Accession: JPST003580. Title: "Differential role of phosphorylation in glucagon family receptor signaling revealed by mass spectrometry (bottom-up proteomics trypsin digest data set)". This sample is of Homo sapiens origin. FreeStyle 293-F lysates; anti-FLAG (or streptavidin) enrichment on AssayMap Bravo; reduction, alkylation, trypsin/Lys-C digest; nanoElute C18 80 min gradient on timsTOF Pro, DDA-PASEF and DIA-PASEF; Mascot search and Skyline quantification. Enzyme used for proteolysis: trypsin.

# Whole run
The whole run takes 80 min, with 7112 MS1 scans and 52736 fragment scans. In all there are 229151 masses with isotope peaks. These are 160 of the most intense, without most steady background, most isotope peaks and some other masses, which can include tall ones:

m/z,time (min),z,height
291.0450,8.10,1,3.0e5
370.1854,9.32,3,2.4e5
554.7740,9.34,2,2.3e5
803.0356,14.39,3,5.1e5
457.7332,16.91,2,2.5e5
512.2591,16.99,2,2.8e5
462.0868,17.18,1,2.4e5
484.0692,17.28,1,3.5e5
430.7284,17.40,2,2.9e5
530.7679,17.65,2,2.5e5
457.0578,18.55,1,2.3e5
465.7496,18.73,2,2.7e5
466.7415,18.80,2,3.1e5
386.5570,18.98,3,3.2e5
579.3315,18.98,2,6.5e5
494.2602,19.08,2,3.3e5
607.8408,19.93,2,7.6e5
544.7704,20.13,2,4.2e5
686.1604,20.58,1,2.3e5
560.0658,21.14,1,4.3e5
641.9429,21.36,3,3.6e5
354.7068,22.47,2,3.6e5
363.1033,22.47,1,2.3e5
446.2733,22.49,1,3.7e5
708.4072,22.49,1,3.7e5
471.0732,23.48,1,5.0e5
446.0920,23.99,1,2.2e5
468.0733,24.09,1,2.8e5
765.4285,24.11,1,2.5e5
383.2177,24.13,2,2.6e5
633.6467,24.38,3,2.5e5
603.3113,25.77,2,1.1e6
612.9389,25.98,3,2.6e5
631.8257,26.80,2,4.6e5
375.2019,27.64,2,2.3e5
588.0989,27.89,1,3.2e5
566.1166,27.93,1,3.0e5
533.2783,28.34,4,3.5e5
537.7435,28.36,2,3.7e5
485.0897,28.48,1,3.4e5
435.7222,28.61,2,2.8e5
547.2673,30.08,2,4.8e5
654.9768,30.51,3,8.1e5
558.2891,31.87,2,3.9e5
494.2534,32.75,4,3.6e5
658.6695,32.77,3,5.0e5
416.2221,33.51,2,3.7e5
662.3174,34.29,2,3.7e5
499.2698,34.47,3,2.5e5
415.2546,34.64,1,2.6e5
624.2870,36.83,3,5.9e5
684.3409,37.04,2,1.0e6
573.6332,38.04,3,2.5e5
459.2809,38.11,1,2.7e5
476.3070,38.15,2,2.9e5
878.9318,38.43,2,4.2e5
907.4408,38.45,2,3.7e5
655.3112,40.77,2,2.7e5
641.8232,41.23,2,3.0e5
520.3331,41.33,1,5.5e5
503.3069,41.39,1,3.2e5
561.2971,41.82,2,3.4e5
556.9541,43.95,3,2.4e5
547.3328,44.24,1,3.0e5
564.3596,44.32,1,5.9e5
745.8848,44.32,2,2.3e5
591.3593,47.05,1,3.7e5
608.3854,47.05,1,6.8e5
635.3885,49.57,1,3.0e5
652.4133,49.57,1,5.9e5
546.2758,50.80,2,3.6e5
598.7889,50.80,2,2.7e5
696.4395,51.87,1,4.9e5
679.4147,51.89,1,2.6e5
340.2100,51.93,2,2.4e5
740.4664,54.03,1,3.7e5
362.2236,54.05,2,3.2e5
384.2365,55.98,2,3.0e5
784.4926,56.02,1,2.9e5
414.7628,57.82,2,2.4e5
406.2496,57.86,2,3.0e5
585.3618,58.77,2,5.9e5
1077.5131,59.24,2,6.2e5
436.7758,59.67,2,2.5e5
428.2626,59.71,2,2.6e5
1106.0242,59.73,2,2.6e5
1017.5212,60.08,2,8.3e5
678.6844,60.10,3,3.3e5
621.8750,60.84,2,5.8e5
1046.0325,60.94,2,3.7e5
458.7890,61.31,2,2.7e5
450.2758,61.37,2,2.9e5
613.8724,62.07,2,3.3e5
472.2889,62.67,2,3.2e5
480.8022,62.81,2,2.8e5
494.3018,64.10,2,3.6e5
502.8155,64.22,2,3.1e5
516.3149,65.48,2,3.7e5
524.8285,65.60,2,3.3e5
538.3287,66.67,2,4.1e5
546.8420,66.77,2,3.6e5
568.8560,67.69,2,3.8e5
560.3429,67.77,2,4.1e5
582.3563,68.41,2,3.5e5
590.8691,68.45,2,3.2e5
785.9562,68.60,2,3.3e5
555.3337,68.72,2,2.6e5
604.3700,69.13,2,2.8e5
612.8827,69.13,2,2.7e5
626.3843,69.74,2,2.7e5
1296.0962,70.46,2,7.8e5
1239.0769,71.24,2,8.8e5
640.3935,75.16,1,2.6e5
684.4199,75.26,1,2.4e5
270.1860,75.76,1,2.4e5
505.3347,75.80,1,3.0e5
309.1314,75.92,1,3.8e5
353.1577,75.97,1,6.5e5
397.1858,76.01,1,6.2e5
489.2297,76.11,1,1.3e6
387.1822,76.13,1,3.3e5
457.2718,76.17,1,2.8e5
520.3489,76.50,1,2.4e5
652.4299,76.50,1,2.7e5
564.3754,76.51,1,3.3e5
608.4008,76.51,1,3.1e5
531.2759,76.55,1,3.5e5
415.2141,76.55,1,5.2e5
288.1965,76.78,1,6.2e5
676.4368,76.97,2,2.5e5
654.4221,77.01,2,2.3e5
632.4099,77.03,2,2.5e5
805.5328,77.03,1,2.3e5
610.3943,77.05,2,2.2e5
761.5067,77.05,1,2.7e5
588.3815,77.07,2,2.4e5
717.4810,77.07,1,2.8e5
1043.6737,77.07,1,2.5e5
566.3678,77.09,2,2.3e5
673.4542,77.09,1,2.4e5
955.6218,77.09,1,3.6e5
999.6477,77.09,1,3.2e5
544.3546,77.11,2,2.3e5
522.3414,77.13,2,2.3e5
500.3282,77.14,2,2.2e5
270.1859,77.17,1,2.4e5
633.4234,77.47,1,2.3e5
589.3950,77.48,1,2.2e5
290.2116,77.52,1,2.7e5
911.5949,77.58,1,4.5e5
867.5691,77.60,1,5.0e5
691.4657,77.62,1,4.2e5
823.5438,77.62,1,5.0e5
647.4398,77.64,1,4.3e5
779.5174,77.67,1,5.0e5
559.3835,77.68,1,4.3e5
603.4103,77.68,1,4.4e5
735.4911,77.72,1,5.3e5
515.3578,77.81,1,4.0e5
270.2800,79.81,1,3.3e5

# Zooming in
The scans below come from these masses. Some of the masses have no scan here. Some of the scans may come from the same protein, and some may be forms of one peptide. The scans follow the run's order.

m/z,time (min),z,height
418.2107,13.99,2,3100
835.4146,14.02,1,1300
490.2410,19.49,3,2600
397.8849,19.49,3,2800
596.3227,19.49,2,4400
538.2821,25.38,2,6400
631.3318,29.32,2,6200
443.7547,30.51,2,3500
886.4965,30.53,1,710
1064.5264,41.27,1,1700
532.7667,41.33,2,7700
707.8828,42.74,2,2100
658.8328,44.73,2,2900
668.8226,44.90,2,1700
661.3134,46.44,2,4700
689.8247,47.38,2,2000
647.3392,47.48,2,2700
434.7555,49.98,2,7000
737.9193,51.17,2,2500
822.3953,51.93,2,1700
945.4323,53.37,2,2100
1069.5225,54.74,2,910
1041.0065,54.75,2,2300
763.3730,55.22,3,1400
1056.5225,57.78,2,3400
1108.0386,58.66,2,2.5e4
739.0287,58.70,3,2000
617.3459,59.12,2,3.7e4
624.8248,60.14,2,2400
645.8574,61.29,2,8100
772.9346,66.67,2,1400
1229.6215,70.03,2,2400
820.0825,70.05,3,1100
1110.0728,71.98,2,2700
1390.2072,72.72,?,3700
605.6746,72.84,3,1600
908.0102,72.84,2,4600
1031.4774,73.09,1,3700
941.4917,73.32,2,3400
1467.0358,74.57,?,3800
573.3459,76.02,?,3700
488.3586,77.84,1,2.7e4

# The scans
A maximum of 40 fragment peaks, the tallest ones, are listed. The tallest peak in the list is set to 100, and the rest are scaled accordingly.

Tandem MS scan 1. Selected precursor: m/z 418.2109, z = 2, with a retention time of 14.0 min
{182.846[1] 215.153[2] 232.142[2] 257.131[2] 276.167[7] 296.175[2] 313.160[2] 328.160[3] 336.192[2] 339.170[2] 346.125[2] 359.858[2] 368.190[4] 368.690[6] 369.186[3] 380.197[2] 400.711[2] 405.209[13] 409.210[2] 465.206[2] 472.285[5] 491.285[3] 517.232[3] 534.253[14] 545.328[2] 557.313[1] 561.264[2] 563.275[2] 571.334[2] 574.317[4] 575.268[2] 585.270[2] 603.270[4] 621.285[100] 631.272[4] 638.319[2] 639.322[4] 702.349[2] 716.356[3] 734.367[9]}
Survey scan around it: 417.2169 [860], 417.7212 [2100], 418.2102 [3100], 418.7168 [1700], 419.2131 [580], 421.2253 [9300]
What it could be:
#1 TLSEETR [99%]
Source protein: ATPase family AAA domain-containing protein 3A (ATAD3A, Q9NVI7) (or a close relative)
Labelled peaks: 621.285 y5 | 534.253 y4 | 405.209 y3 | 734.367 y6 | 276.167 y2 | 603.270 y5-H2O | 716.356 y6-H2O | 517.232 y4-NH3 | 409.210 precursor-H2O++ | 346.125 SEE internal

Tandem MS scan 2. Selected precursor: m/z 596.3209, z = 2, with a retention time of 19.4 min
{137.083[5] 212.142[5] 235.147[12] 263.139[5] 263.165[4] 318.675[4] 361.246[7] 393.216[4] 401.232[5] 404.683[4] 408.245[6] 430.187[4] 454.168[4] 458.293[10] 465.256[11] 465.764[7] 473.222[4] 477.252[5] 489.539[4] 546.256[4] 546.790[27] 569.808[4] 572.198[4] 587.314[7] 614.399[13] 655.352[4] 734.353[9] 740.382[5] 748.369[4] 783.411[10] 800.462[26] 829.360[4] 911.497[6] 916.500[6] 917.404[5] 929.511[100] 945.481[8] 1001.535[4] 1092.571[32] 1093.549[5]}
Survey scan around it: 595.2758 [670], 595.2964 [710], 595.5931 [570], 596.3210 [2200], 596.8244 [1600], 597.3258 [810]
What it could be:
#1 VYEGERPLTK [99%]
Source protein: Endoplasmic reticulum chaperone BiP (HSPA5, P11021)
Labelled peaks: 929.511 y8 | 1092.571 y9 | 546.790 y9++ | 800.462 y7 | 614.399 y5 | 235.147 a2 | 465.256 y8++ | 458.293 y4 | 734.353 b6 | 361.246 y3 | 587.314 precursor-H2O++ | 911.497 y8-H2O | 263.139 b2

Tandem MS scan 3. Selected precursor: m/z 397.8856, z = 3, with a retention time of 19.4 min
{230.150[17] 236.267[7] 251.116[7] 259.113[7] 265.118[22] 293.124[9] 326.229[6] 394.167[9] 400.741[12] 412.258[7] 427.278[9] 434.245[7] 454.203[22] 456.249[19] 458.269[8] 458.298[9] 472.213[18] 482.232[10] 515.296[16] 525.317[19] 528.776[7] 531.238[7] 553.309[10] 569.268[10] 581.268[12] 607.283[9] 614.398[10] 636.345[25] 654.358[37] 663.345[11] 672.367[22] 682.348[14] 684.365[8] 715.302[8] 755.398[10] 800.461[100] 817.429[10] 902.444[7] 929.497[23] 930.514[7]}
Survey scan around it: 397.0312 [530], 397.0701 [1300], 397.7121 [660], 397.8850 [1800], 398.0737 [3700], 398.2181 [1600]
Same neutral mass as scan 2, at another charge and at about the same time. Recurring here: that scan's y4, y5, y7 and y8.
What it could be:
#1 VYEGERPLTK [90%]
Source protein: Endoplasmic reticulum chaperone BiP (HSPA5, P11021)
Labelled peaks: 800.461 y7 | 929.497 y8 | 456.249 y8-H2O++ | 472.213 EGER internal | 230.150 y2-H2O | 400.741 y7++ | 614.398 y5 | 458.298 y4

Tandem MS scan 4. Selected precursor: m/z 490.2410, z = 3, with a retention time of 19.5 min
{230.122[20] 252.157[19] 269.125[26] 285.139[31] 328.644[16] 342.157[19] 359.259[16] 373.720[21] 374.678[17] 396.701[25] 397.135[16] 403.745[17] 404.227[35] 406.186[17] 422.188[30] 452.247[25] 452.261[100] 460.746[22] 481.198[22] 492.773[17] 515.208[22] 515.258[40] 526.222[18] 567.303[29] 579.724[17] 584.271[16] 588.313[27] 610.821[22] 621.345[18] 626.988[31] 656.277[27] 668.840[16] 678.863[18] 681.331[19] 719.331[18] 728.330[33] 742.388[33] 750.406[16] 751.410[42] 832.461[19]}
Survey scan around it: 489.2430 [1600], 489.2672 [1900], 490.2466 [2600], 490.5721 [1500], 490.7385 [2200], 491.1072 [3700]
What it could be:
#1 [Carbamidomethyl]-AFHNEAQVNPER [20%]
#2 AFH[Carbamidomethyl]NEAQVNPER [5%]
The site of the modification is ambiguous.
Source protein: T-complex protein 1 subunit alpha (TCP1, P17987), if the peptide is right
Labelled peaks, assuming the first: 515.258 y4 | 742.388 y6 | 656.277 b5 | 328.644 b5++

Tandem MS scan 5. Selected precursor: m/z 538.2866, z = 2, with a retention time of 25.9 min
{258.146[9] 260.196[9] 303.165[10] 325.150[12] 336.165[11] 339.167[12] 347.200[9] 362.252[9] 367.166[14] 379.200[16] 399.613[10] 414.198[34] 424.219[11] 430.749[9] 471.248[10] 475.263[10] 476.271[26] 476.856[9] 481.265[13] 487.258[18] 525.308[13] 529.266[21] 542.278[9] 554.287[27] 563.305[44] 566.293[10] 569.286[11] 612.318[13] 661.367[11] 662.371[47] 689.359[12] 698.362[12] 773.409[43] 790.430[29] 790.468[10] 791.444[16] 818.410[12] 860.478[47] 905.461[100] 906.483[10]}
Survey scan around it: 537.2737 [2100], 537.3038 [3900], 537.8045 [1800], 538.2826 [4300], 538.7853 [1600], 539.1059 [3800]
What it could be:
#1 [Carbamidomethyl]-LDQVSSEIK [75%]
Source protein: Very-long-chain 3-oxoacyl-CoA reductase (HSD17B12, Q53GQ0), if the peptide is right
Labelled peaks: 905.461 y8 | 662.371 y6 | 563.305 y5 | 773.409 y7-NH3 | 414.198 b3 | 790.430 y7 | 476.271 y4 | 260.196 y2 | 258.146 a2

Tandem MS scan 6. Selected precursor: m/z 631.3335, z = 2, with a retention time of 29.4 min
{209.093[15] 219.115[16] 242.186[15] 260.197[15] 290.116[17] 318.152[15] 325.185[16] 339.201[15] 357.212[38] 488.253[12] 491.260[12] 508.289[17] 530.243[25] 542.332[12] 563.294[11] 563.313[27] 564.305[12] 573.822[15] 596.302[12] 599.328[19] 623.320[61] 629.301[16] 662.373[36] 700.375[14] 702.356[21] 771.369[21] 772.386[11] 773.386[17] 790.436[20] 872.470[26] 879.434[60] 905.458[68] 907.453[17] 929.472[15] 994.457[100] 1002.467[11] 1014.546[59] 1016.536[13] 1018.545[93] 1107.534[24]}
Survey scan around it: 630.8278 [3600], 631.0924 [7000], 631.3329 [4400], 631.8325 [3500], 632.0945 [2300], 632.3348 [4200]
What it could be:
#1 DKLDQVSSEIK [99%]
Source protein: Very-long-chain 3-oxoacyl-CoA reductase (HSD17B12, Q53GQ0)
Labelled peaks: 1018.545 y9 | 905.458 y8 | 357.212 b3 | 662.373 y6 | 790.436 y7 | 242.186 y2-H2O | 260.197 y2 | 573.822 y10++ | 339.201 b3-H2O | 563.294 y5 | 1002.467 b9
Likely also present: M[Oxidation]VAAVAC[Carbamidomethyl]AQVPK, 2+, precursor 630.83. Ions: 488.253 b5 | 542.332 y5 | 702.356 y6 | 872.470 y8 | 1014.546 y10

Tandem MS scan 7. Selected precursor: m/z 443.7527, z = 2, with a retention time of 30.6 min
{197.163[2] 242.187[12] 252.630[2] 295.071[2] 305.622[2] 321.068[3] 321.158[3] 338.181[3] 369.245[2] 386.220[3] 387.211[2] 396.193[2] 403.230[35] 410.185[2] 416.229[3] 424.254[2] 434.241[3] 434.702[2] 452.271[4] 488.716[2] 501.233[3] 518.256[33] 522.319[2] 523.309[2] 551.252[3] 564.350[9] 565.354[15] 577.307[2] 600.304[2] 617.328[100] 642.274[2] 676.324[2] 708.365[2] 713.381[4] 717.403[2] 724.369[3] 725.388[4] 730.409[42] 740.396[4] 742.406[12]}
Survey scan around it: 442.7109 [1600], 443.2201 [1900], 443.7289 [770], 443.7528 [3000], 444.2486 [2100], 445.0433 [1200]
What it could be:
#1 [Carbamidomethyl]-VLVDVER [90%]
Source protein: U1 small nuclear ribonucleoprotein 70 kDa (SNRNP70, P08621)
Labelled peaks: 617.328 y5 | 730.409 y6 | 403.230 y3 | 518.256 y4 | 242.187 a2 | 713.381 y6-NH3 | 501.233 y4-NH3 | 600.304 y5-NH3 | 369.245 b3

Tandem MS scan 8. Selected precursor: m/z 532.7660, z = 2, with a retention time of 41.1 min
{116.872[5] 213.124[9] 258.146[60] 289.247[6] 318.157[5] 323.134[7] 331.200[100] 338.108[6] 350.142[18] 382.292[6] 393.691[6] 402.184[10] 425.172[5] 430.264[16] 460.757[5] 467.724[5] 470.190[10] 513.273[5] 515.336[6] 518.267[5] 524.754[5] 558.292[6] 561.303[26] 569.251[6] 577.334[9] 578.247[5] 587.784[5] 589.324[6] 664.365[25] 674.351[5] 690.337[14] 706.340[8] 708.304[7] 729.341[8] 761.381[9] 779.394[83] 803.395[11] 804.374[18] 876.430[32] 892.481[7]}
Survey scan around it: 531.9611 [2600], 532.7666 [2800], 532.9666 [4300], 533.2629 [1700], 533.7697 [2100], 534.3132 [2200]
What it could be:
#1 [Carbamidomethyl]-DIDSFVPSK [85%]
Source protein: Dihydrolipoyllysine-residue acetyltransferase component of pyruvate dehydrogenase complex, mitochondrial (DLAT, P10515)
Labelled peaks: 331.200 y3 | 779.394 y7 | 258.146 a2 | 664.365 y6 | 430.264 y4 | 470.190 b4-H2O | 761.381 y7-H2O | 577.334 y5 | 892.481 y8

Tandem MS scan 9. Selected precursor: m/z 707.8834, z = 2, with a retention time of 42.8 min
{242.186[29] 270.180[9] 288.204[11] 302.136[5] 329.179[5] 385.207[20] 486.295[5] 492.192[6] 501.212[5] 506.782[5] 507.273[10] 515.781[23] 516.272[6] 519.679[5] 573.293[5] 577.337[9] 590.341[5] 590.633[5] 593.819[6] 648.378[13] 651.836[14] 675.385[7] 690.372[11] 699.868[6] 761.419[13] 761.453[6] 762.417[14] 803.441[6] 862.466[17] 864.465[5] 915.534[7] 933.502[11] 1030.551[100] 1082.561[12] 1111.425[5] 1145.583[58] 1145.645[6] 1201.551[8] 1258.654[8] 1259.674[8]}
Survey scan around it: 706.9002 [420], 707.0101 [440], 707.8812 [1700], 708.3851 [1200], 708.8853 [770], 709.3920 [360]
What it could be:
#1 [Carbamidomethyl]-VIDPATATSVDLR [80%]
Source protein: T-complex protein 1 subunit delta (CCT4, P50991), if the peptide is right
Labelled peaks: 1030.551 y10 | 1145.583 y11 | 242.186 a2 | 515.781 y10++ | 385.207 b3 | 862.466 y8 | 761.419 y7 | 288.204 y2 | 690.372 y6 | 933.502 y9 | 507.273 y10-NH3++ | 270.180 b2 | 1258.654 y12 | 506.782 y10-H2O++ | 573.293 y11++ | 302.136 SVD internal

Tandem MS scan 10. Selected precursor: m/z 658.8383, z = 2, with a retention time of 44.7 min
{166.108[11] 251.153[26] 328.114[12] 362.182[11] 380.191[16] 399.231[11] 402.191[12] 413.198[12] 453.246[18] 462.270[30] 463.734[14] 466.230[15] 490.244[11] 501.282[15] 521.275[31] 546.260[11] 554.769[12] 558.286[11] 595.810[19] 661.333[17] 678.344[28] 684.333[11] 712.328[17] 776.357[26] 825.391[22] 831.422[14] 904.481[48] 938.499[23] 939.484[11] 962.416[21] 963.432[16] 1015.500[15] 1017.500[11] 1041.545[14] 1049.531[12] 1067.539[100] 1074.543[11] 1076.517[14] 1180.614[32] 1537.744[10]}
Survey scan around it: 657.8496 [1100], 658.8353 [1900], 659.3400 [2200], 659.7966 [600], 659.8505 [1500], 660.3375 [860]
What it could be: no peptide assigned

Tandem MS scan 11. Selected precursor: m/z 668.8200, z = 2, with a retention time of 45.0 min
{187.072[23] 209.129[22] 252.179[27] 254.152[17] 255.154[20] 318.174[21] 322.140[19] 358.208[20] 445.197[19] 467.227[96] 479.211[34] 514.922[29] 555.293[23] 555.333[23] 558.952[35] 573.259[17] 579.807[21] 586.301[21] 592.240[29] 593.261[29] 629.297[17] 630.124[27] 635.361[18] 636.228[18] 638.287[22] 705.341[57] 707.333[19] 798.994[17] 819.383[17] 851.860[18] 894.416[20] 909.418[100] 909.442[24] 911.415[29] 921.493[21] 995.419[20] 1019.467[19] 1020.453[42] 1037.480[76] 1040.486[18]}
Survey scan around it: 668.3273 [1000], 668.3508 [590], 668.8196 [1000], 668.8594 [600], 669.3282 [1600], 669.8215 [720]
What it could be:
#1 [Carbamidomethyl]-EIQGFLDC[Carbamidomethyl]AAR [85%]
Source protein: Small ribosomal subunit protein mS37 (CHCHD1, Q96BP2)
Labelled peaks: 909.418 y8 | 467.227 b4-H2O | 1037.480 y9 | 705.341 y6 | 1020.453 b8 | 592.240 y5 | 187.072 b1 | 1019.467 y9-H2O

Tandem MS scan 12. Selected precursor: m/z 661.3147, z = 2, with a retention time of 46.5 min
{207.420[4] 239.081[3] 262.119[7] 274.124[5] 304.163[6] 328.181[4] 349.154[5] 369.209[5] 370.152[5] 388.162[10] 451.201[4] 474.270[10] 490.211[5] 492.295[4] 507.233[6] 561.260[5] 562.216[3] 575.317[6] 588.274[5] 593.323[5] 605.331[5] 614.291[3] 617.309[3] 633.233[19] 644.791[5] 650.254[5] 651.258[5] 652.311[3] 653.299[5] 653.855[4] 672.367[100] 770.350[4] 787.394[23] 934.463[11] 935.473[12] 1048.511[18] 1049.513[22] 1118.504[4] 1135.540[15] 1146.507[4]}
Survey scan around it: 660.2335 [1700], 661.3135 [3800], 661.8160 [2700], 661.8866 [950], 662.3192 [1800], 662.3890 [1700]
What it could be:
#1 WSNFDPTGLER [99%]
Source protein: ATPase family AAA domain-containing protein 3A (ATAD3A, Q9NVI7) (or a close relative)
Labelled peaks: 672.367 y6 | 787.394 y7 | 1049.513 y9 M+1 | 633.233 b5-NH3 | 1048.511 y9 | 1135.540 y10 | 935.473 y8 M+1 | 934.463 y8 | 474.270 y4 | 388.162 b3 | 262.119 NF internal | 304.163 y2 | 575.317 y5 | 349.154 SNF internal | 274.124 b2 | 370.152 b3-H2O | 650.254 b5 | 1118.504 y10-NH3 | 652.311 precursor-H2O++

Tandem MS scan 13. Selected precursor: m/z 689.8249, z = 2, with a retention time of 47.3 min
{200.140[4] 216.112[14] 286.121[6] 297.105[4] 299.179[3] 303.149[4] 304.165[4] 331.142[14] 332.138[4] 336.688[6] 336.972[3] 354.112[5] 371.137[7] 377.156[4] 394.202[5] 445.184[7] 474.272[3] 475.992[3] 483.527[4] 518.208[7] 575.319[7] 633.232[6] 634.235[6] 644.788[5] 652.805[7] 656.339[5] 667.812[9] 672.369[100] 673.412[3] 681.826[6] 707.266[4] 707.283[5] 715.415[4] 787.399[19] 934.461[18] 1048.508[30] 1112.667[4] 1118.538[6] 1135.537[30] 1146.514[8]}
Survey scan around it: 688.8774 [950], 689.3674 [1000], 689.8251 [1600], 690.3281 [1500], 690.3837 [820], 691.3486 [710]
Compared with scan 12, the neutral mass is about 57.02 Da heavier. Shared peaks include that scan's y2, y4, y5, y6, y7, y8, y9 and y10. Shifted by that mass: scan 12's b2 to 331.142, b3 to 445.184, b5 to 707.283.
What it could be:
#1 [Carbamidomethyl]-WSNFDPTGLER [85%]
Source protein: ATPase family AAA domain-containing protein 3A (ATAD3A, Q9NVI7) (or a close relative)
Labelled peaks: 672.369 y6 | 1135.537 y10 | 1048.508 y9 | 787.399 y7 | 934.461 y8 | 216.112 a1 | 331.142 b2 | 575.319 y5 | 445.184 b3 | 336.688 y6++ | 394.202 y7++ | 707.283 b5 | 304.165 y2 | 303.149 a2 | 474.272 y4

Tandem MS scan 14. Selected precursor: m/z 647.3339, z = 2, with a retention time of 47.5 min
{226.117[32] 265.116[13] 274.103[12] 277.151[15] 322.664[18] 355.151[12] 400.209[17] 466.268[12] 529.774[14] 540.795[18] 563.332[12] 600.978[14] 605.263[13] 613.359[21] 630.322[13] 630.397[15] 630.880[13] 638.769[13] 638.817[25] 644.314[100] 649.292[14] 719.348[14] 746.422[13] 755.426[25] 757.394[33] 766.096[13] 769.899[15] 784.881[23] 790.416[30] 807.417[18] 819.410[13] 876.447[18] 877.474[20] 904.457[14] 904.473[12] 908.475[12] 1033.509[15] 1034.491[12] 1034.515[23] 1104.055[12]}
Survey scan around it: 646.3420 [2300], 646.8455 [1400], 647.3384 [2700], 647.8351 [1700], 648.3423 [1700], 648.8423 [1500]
What it could be:
#1 [Carbamidomethyl]-RAPFDLFENK [20%]
#2 RAPFD[Carbamidomethyl]LFENK [5%]
The site of the modification is ambiguous.
Source protein: Heat shock protein HSP 90-beta (HSP90AB1, P08238) (or a close relative), if the peptide is right
Labelled peaks, assuming the first: 644.314 b5 | 757.394 b6 | 638.817 precursor-NH3++ | 322.664 b5++ | 1033.509 b8 | 904.473 b7

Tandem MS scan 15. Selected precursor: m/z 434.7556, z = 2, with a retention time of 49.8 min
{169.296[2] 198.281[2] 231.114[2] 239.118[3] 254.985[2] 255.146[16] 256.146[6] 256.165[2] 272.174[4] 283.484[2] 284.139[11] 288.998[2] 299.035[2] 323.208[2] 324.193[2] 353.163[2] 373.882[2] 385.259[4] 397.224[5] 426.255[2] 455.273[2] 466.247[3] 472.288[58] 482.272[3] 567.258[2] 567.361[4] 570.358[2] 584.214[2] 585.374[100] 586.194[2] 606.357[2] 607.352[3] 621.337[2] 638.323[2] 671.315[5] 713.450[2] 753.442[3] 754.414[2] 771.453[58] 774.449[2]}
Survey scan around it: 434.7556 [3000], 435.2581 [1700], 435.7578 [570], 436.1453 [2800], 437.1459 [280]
What it could be:
#1 PWISLPR [90%]
Labelled peaks: 585.374 y5 | 771.453 y6 | 472.288 y4 | 255.146 y2-NH3 | 284.139 b2 | 256.146 a2 | 397.224 b3 | 567.361 y5-H2O | 385.259 y3 | 272.174 y2 | 466.247 b4-H2O | 753.442 y6-H2O

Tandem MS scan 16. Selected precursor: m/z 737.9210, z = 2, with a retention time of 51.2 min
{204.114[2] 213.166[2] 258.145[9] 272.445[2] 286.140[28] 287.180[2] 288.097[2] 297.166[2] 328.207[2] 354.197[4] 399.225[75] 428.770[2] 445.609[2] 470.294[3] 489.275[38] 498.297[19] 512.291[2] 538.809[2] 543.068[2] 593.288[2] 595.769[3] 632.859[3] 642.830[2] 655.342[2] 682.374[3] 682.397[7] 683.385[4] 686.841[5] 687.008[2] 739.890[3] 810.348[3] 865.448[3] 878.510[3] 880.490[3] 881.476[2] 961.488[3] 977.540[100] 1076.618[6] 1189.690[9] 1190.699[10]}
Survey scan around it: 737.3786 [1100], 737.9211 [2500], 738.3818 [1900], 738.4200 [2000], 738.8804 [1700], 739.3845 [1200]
What it could be:
#1 [Carbamidomethyl]-VELVPPTPAEIPR [35%]
Source protein: ATP synthase F(0) complex subunit g, mitochondrial (ATP5MG, O75964) (or a close relative), if the peptide is right
Labelled peaks: 977.540 y9 | 399.225 b3 | 489.275 y9++ | 286.140 b2 | 498.297 b4 | 1190.699 y11 M+1 | 1189.690 y11 | 258.145 a2 | 682.397 y6 | 1076.618 y10 | 880.490 y8 | 538.809 y10++

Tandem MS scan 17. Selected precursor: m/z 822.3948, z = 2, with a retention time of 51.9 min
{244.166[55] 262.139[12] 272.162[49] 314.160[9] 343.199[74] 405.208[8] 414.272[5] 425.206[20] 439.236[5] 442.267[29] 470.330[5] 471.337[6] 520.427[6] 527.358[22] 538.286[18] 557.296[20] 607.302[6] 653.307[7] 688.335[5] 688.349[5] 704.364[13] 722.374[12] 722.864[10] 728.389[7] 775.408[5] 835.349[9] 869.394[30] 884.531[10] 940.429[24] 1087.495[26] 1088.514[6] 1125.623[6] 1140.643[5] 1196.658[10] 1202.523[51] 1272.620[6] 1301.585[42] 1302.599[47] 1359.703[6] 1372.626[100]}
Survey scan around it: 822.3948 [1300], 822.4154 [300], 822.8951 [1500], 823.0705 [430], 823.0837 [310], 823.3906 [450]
What it could be:
#1 [Carbamidomethyl]-TIAVDFASEDIYDK [70%]
Source protein: Very-long-chain 3-oxoacyl-CoA reductase (HSD17B12, Q53GQ0), if the peptide is right
Labelled peaks: 1372.626 y12 | 343.199 b3 | 244.166 a2 | 1202.523 y10 | 272.162 b2 | 1302.599 y11 M+1 | 1301.585 y11 | 869.394 y7 | 442.267 b4 | 1087.495 y9 | 940.429 y8 | 557.296 b5 | 425.206 y3 | 538.286 y4 | 704.364 b6 | 262.139 y2 | 653.307 y5 | 775.408 b7 | 414.272 a4

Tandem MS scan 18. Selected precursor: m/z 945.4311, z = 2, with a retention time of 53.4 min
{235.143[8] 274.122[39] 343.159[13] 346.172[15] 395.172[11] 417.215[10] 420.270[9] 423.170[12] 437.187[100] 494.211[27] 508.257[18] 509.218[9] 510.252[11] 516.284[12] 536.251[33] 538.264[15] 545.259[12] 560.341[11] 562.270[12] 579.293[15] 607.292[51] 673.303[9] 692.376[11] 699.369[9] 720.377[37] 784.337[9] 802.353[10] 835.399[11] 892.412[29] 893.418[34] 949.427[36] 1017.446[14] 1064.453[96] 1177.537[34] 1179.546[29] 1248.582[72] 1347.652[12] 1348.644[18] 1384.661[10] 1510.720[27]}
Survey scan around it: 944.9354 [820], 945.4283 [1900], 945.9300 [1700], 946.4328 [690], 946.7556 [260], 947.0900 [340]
What it could be:
#1 LC[Carbamidomethyl]YVALDFEQEMAMVA [80%]
Source protein: POTE ankyrin domain family member J (POTEJ, P0CG39), if the peptide is right
Labelled peaks: 437.187 b3 | 607.292 b5 | 274.122 b2 | 720.377 b6 | 536.251 b4 | 494.211 C[Carbamidomethyl]YVA internal | 508.257 a4 | 579.293 a5 | 423.170 C[Carbamidomethyl]YV internal | 835.399 b7

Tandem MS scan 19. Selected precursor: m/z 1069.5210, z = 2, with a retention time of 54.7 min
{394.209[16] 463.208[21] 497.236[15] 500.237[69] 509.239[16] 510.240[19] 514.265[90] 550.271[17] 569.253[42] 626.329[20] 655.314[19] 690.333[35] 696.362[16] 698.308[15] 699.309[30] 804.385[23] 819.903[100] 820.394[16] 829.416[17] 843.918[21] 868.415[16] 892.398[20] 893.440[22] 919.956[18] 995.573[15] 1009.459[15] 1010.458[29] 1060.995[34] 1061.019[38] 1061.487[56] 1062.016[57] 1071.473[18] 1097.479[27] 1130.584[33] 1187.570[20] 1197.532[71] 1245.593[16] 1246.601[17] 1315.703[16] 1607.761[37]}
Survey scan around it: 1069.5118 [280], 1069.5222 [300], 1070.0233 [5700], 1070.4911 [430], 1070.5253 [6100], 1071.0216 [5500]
What it could be:
#1 [Carbamidomethyl]-ALEEPGPAADPTAFQGPWAR [35%]
Source protein: Dynein axonemal assembly factor 5 (DNAAF5, Q86Y56), if the peptide is right
Labelled peaks: 819.903 y16++ | 500.237 b4 | 1060.995 precursor-NH3++ | 1130.584 y10 | 804.385 b8-H2O | 893.440 b9 | 1246.601 y11 M+1 | 509.239 PGPAAD internal | 1245.593 y11 | 394.209 PGPAA internal

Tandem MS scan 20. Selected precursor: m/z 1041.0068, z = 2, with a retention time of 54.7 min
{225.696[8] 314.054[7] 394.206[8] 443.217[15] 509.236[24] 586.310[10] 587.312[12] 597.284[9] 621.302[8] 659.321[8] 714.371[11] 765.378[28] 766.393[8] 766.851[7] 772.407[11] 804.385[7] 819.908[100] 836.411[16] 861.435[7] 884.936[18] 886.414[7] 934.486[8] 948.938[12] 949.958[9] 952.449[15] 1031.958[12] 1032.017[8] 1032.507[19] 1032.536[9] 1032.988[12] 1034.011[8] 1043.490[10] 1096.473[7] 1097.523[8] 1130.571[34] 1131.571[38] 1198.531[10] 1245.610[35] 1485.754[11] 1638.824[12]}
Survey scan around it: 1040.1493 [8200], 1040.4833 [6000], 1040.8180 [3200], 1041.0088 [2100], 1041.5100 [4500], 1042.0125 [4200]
What it could be:
#1 ALEEPGPAADPTAFQGPWAR [90%]
Source protein: Dynein axonemal assembly factor 5 (DNAAF5, Q86Y56)
Labelled peaks: 819.908 y16++ | 1131.571 y10 M+1 | 1245.610 y11 | 1130.571 y10 | 765.378 b8 | 509.236 PGPAAD internal | 1032.507 precursor-NH3++ | 836.411 b9 | 443.217 b4 | 948.938 y18++ | 1638.824 y16 | 714.371 y6 | 586.310 y5 | 597.284 b6 | 1032.017 precursor-H2O++ | 394.206 PGPAA internal | 861.435 y7

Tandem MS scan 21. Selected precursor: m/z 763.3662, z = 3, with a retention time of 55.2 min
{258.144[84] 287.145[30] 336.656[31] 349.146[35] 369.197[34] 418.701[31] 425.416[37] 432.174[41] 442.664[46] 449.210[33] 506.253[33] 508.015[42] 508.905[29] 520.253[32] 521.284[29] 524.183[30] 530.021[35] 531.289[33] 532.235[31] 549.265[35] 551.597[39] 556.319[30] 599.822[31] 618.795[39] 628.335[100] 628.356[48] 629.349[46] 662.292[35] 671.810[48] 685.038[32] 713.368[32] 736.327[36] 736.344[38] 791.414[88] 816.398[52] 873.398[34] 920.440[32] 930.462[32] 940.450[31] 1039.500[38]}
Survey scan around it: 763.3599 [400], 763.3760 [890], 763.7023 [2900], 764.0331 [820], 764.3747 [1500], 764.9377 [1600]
What it could be:
#1 [Carbamidomethyl]-DLYANTVLSGGTTM[Oxidation]YPGIADR [30%]
Source protein: Actin, cytoplasmic 2 (ACTG1, P63261) (or a close relative), if the peptide is right
Labelled peaks: 628.335 y6 | 791.414 y7 | 258.144 a2 | 816.398 b7-H2O | 618.795 y12-H2O++ | 1039.500 y9 | 662.292 y13-H2O++ | 449.210 b3 | 531.289 y5 | 520.253 y9++ | 930.462 b8-NH3 | 920.440 y18++

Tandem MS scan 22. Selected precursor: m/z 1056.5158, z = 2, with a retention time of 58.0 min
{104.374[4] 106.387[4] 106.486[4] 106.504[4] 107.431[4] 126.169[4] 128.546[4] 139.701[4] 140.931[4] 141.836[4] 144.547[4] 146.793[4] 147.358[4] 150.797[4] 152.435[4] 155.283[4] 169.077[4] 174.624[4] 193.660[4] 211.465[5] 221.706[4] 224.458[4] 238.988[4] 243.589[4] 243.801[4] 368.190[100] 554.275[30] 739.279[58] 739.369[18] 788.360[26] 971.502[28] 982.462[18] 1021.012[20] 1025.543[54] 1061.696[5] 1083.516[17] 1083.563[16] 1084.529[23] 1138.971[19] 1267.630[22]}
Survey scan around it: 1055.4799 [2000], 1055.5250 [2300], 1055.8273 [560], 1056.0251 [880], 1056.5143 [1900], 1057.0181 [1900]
What it could be:
#1 [Carbamidomethyl]-NPVWYQALTHGLNEEQR [40%]
Source protein: Importin-7 (IPO7, O95373), if the peptide is right
Labelled peaks: 368.190 b3 | 554.275 b4 | 1267.630 b10 | 982.462 y8 | 1083.516 y9

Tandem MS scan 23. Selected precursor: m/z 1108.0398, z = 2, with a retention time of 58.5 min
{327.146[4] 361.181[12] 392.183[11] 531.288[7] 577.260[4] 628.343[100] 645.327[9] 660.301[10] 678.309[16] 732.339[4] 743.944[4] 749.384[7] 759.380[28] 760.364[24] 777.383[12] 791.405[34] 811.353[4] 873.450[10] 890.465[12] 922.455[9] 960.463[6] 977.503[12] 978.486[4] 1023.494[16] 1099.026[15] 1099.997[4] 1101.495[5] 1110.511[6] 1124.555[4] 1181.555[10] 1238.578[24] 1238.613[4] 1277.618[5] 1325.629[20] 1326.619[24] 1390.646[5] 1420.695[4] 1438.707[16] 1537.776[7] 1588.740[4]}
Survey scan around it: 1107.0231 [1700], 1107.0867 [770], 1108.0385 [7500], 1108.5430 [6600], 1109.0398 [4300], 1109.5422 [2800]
What it could be:
#1 DLYANTVLSGGTTMYPGIADR [99%]
Source protein: Actin, cytoplasmic 2 (ACTG1, P63261) (or a close relative)
Labelled peaks: 628.343 y6 | 791.405 y7 | 759.380 b7-H2O | 1238.578 y12 | 760.364 b7-NH3 | 1325.629 y13 | 1023.494 y9 | 678.309 b6 | 1438.707 y14 | 1099.026 precursor-H2O++ | 890.465 b8 | 361.181 y3 | 977.503 b9 | 777.383 b7 | 392.183 b3 | 660.301 b6-H2O | 1181.555 y11 | 873.450 b8-NH3 | 922.455 y8 | 531.288 y5 | 1537.776 y15 | 749.384 a7 | 960.463 b9-NH3 | 1124.555 y10 | 1420.695 y14-H2O | 577.260 b5

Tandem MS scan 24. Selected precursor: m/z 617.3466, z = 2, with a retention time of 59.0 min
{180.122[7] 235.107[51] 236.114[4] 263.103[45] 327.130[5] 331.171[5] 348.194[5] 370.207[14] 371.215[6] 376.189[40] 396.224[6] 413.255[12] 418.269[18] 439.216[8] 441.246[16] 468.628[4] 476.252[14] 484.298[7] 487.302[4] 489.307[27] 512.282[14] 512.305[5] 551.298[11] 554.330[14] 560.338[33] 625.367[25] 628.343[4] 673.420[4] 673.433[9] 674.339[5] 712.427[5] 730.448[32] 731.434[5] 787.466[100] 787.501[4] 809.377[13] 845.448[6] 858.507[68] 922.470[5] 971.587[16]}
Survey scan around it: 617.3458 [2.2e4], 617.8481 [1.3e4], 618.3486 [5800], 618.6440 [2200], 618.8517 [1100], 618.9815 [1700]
What it could be:
#1 DFLAGGIAAAISK [99%]
Source protein: ADP/ATP translocase 3 (SLC25A6, P12236)
Labelled peaks: 787.466 y9 | 858.507 y10 | 235.107 a2 | 263.103 b2 | 376.189 b3 | 560.338 y6 | 730.448 y8 | 489.307 y5 | 418.269 y4 | 971.587 y11 | 712.427 y8-H2O | 674.339 b7 | 348.194 a3 | 673.420 y7

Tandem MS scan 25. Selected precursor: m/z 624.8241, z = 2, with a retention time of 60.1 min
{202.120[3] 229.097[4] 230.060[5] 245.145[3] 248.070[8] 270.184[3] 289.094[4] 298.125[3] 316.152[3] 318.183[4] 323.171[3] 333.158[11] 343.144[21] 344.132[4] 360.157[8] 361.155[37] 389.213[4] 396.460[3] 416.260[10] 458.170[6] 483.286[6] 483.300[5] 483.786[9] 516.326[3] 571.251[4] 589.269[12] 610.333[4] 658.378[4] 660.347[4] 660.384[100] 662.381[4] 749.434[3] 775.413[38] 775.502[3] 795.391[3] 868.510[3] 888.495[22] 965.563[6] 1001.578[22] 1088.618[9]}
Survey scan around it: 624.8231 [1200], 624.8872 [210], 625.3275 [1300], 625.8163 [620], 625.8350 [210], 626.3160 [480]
What it could be:
#1 C[Carbamidomethyl]SLLDPFAAVR [99%]
Source protein: Dynein axonemal assembly factor 5 (DNAAF5, Q86Y56)
Labelled peaks: 660.384 y6 | 775.413 y7 | 361.155 b3 | 1001.578 y9 | 888.495 y8 | 343.144 b3-H2O | 589.269 b5 | 333.158 a3 | 416.260 y4 | 1088.618 y10 | 248.070 b2 | 360.157 DPF internal | 230.060 b2-H2O | 571.251 b5-H2O

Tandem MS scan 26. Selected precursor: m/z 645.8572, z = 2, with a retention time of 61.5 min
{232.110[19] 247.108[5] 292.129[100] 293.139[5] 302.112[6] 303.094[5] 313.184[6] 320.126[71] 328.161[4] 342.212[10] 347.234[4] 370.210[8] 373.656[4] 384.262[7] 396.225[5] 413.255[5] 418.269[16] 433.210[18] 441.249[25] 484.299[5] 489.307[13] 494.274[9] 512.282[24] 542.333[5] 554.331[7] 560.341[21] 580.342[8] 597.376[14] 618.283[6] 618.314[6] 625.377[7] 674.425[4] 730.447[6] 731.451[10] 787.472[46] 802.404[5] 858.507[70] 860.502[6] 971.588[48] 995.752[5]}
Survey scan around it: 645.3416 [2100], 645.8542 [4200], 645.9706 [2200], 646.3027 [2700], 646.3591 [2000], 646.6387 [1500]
Against scan 24, the neutral mass is about 57.02 Da heavier. Recurring here: that scan's y4, y5, y6, y8, y9, y10 and y11. Moved by the same mass: that scan's b2 to 320.126, b3 to 433.210.
What it could be:
#1 [Carbamidomethyl]-DFLAGGIAAAISK [70%]
Source protein: ADP/ATP translocase 3 (SLC25A6, P12236), if the peptide is right
Labelled peaks: 292.129 a2 | 320.126 b2 | 858.507 y10 | 971.588 y11 | 787.472 y9 | 560.341 y6 | 433.210 b3 | 418.269 y4 | 489.307 y5 | 730.447 y8 | 302.112 b2-H2O | 618.283 b6 | 802.404 b8 | 542.333 y6-H2O | 347.234 y3

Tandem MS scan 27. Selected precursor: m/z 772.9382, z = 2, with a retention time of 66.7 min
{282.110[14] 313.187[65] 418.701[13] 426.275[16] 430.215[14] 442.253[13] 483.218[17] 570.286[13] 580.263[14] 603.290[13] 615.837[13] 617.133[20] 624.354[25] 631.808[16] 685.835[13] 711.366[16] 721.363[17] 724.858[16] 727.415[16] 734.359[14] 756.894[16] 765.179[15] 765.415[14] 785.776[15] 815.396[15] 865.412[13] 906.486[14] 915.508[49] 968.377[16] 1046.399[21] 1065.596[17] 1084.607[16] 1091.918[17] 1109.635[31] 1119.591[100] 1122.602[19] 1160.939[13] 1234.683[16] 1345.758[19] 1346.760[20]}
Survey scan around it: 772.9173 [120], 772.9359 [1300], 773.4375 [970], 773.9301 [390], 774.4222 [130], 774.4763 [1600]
What it could be:
#1 [Carbamidomethyl]-AAILGFTSPVWAVR [40%]
Source protein: tRNA (32-2'-O)-methyltransferase regulator THADA (THADA, Q6YHU6), if the peptide is right
Labelled peaks: 1119.591 y10 | 313.187 b3 | 915.508 b9 | 1346.760 y12 M+1 | 1345.758 y12 | 426.275 b4 | 727.415 y6

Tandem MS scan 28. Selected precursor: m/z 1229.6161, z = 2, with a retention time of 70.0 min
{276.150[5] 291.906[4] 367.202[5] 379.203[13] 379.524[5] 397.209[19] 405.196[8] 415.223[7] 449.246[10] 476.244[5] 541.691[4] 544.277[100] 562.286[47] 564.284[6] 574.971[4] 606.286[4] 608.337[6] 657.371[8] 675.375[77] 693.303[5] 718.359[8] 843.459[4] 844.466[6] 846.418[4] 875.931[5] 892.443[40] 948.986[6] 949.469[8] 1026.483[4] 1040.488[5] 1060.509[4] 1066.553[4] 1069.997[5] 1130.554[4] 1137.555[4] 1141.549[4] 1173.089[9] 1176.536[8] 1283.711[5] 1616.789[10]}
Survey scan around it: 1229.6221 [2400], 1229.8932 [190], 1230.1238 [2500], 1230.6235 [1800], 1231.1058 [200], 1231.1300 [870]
What it could be:
#1 [Acetyl]-ALTSFLPAPTQLSQDQLEAEEK [90%]
Source protein: SNW domain-containing protein 1 (SNW1, Q13573)
Labelled peaks: 544.277 b5-H2O | 675.375 b6 | 562.286 b5 | 892.443 y16++ | 397.209 b4-H2O | 1173.089 y21++ | 405.196 y3 | 718.359 y6 | 657.371 b6-H2O | 1176.536 y10 | 415.223 b4 | 608.337 PAPTQL internal | 948.986 y17++ | 476.244 y4 | 843.459 b8 | 846.418 y7

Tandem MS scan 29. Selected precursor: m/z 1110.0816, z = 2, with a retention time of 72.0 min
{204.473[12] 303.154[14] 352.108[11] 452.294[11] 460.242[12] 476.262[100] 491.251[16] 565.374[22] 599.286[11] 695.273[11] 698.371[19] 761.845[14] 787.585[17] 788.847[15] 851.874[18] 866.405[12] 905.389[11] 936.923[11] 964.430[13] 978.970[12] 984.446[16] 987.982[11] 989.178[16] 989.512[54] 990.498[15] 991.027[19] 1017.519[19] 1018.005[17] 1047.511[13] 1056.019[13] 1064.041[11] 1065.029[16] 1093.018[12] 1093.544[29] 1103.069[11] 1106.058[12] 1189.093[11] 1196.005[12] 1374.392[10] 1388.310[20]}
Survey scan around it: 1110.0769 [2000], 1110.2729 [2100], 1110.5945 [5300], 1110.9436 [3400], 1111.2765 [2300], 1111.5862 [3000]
What it could be:
#1 [Carbamidomethyl]-LAPILC[Carbamidomethyl]DGTATFVDLVPGFR [40%]
Source protein: Centromere/kinetochore protein zw10 homolog (ZW10, O43264), if the peptide is right
Labelled peaks: 476.262 y4 | 989.512 y18++ | 565.374 b5 | 452.294 b4 | 599.286 PILC[Carbamidomethyl]D internal

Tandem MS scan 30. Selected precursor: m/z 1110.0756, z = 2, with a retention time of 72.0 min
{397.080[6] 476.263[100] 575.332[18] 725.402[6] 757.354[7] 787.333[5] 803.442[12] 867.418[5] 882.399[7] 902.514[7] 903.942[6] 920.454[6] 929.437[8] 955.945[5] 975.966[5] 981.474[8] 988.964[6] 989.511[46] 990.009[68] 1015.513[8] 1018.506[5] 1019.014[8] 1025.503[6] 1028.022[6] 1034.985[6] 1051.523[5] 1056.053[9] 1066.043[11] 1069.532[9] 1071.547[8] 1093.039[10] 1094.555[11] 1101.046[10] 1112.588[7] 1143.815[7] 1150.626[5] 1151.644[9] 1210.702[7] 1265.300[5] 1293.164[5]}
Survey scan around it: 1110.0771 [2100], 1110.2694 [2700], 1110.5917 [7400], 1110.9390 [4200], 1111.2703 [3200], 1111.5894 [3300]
What it could be:
#1 [Carbamidomethyl]-LAPILC[Carbamidomethyl]DGTATFVDLVPGFR [40%]
Source protein: Centromere/kinetochore protein zw10 homolog (ZW10, O43264), if the peptide is right
Labelled peaks: 476.263 y4 | 990.009 y18++ M+1 | 989.511 y18++ | 575.332 y5 | 803.442 y7 | 1069.532 b10 | 902.514 y8 | 725.402 b6 | 1051.523 b10-H2O | 1150.626 y10

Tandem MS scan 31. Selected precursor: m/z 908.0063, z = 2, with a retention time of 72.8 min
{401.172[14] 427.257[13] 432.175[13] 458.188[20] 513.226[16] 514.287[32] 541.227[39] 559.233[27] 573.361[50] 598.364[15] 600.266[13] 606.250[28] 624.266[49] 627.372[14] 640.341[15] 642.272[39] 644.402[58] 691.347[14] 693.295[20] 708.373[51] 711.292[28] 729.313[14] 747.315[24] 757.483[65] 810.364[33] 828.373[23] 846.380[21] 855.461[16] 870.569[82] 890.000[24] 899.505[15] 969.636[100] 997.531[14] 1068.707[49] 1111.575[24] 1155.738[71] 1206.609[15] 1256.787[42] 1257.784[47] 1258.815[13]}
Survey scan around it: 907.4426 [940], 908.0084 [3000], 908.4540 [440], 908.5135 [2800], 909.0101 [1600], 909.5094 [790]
What it could be:
#1 EVGDGTTSVVIIAAELLK [99%]
Source protein: T-complex protein 1 subunit alpha (TCP1, P17987)
Labelled peaks: 969.636 y9 | 870.569 y8 | 1155.738 y11 | 757.483 y7 | 644.402 y6 | 573.361 y5 | 1068.707 y10 | 1257.784 y12 M+1 | 1256.787 y12 | 642.272 b7-H2O | 541.227 b6-H2O | 559.233 b6 | 747.315 b8 | 828.373 b9-H2O | 846.380 b9 | 458.188 b5 | 899.505 precursor-NH3++ | 401.172 b4 | 627.372 y6-NH3 | 729.313 b8-H2O | 427.257 AELL internal

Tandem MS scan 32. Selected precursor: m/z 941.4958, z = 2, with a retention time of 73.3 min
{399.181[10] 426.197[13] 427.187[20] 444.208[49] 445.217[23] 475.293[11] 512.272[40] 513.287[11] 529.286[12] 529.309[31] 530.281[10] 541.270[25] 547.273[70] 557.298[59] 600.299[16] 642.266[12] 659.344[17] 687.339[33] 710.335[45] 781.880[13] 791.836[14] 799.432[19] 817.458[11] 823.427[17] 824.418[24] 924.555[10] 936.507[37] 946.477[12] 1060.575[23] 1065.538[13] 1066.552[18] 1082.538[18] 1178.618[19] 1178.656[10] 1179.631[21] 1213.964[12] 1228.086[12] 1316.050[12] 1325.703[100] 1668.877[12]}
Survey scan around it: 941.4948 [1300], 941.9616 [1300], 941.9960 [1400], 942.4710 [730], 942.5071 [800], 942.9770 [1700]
What it could be:
#1 LTDNIFLEILYSTDPK [99%]
Source protein: Deoxynucleoside triphosphate triphosphohydrolase SAMHD1 (SAMHD1, Q9Y3Z3)
Labelled peaks: 1325.703 y11 | 547.273 y5 | 557.298 b5 | 444.208 b4 | 710.335 y6 | 936.507 y8 | 687.339 b6-NH3 | 1179.631 y10 M+1 | 427.187 b4-NH3 | 1178.618 y10 | 799.432 b7-H2O | 823.427 y7 | 426.197 b4-H2O | 1065.538 y9 | 946.477 b8 | 817.458 b7

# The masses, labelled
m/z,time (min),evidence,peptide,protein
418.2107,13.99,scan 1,TLSEETR,ATAD3A (or a close relative)
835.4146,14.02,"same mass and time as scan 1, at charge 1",TLSEETR,ATAD3A (or a close relative)
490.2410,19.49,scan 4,[Carbamidomethyl]-AFHNEAQVNPER (only a guess),"TCP1, if the peptide is right"
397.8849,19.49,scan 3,VYEGERPLTK,HSPA5
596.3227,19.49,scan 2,VYEGERPLTK,HSPA5
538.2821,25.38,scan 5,[Carbamidomethyl]-LDQVSSEIK (uncertain),"HSD17B12, if the peptide is right"
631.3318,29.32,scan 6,DKLDQVSSEIK,HSD17B12
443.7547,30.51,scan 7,[Carbamidomethyl]-VLVDVER,SNRNP70
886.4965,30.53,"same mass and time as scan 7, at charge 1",[Carbamidomethyl]-VLVDVER,SNRNP70
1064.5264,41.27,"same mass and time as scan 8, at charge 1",[Carbamidomethyl]-DIDSFVPSK,DLAT
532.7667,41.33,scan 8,[Carbamidomethyl]-DIDSFVPSK,DLAT
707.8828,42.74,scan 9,[Carbamidomethyl]-VIDPATATSVDLR (uncertain),"CCT4, if the peptide is right"
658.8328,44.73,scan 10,unassigned,-
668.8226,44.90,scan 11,[Carbamidomethyl]-EIQGFLDC[Carbamidomethyl]AAR,CHCHD1
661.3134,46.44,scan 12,WSNFDPTGLER,ATAD3A (or a close relative)
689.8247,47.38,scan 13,[Carbamidomethyl]-WSNFDPTGLER,ATAD3A (or a close relative)
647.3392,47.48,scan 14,[Carbamidomethyl]-RAPFDLFENK (only a guess),"HSP90AB1 (or a close relative), if the peptide is right"
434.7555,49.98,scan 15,PWISLPR,-
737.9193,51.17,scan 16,[Carbamidomethyl]-VELVPPTPAEIPR (only a guess),"ATP5MG (or a close relative), if the peptide is right"
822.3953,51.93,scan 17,[Carbamidomethyl]-TIAVDFASEDIYDK (uncertain),"HSD17B12, if the peptide is right"
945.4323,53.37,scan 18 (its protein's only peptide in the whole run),LC[Carbamidomethyl]YVALDFEQEMAMVA (uncertain),"POTEJ, if the peptide is right (rests on one peptide)"
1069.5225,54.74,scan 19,[Carbamidomethyl]-ALEEPGPAADPTAFQGPWAR (only a guess),"DNAAF5, if the peptide is right"
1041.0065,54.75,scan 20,ALEEPGPAADPTAFQGPWAR,DNAAF5
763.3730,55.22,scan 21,[Carbamidomethyl]-DLYANTVLSGGTTM[Oxidation]YPGIADR (only a guess),"ACTG1 (or a close relative), if the peptide is right"
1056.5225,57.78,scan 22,[Carbamidomethyl]-NPVWYQALTHGLNEEQR (only a guess),"IPO7, if the peptide is right"
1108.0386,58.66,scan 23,DLYANTVLSGGTTMYPGIADR,ACTG1 (or a close relative)
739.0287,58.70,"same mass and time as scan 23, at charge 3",DLYANTVLSGGTTMYPGIADR,ACTG1 (or a close relative)
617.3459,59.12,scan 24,DFLAGGIAAAISK,SLC25A6
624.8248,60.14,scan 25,C[Carbamidomethyl]SLLDPFAAVR,DNAAF5
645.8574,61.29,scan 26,[Carbamidomethyl]-DFLAGGIAAAISK (uncertain),"SLC25A6, if the peptide is right"
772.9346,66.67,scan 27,[Carbamidomethyl]-AAILGFTSPVWAVR (only a guess),"THADA, if the peptide is right"
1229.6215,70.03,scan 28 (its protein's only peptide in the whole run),[Acetyl]-ALTSFLPAPTQLSQDQLEAEEK,SNW1 (rests on one peptide)
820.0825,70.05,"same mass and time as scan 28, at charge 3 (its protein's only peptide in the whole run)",[Acetyl]-ALTSFLPAPTQLSQDQLEAEEK,SNW1 (rests on one peptide)
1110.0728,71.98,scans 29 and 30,[Carbamidomethyl]-LAPILC[Carbamidomethyl]DGTATFVDLVPGFR (only a guess),"ZW10, if the peptide is right"
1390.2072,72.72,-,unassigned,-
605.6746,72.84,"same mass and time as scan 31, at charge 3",EVGDGTTSVVIIAAELLK,TCP1
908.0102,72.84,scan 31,EVGDGTTSVVIIAAELLK,TCP1
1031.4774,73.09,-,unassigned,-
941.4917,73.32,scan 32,LTDNIFLEILYSTDPK,SAMHD1
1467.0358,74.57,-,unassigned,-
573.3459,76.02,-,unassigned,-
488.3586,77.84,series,"probably a PEG-type polymer or detergent, in a series 44.026 Da apart in neutral mass",-

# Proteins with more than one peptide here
- Scans 1, 12 and 13: 2 peptides of ATPase family AAA domain-containing protein 3A (ATAD3A, Q9NVI7). These scans cover residues 47-57 and 118-124 of its 586 residues. Each could also come from a close relative.
- Scans 20 and 25: 2 peptides of Dynein axonemal assembly factor 5 (DNAAF5, Q86Y56). These scans cover residues 56-75 and 173-183 of its 855 residues. Scan 19 may belong here too.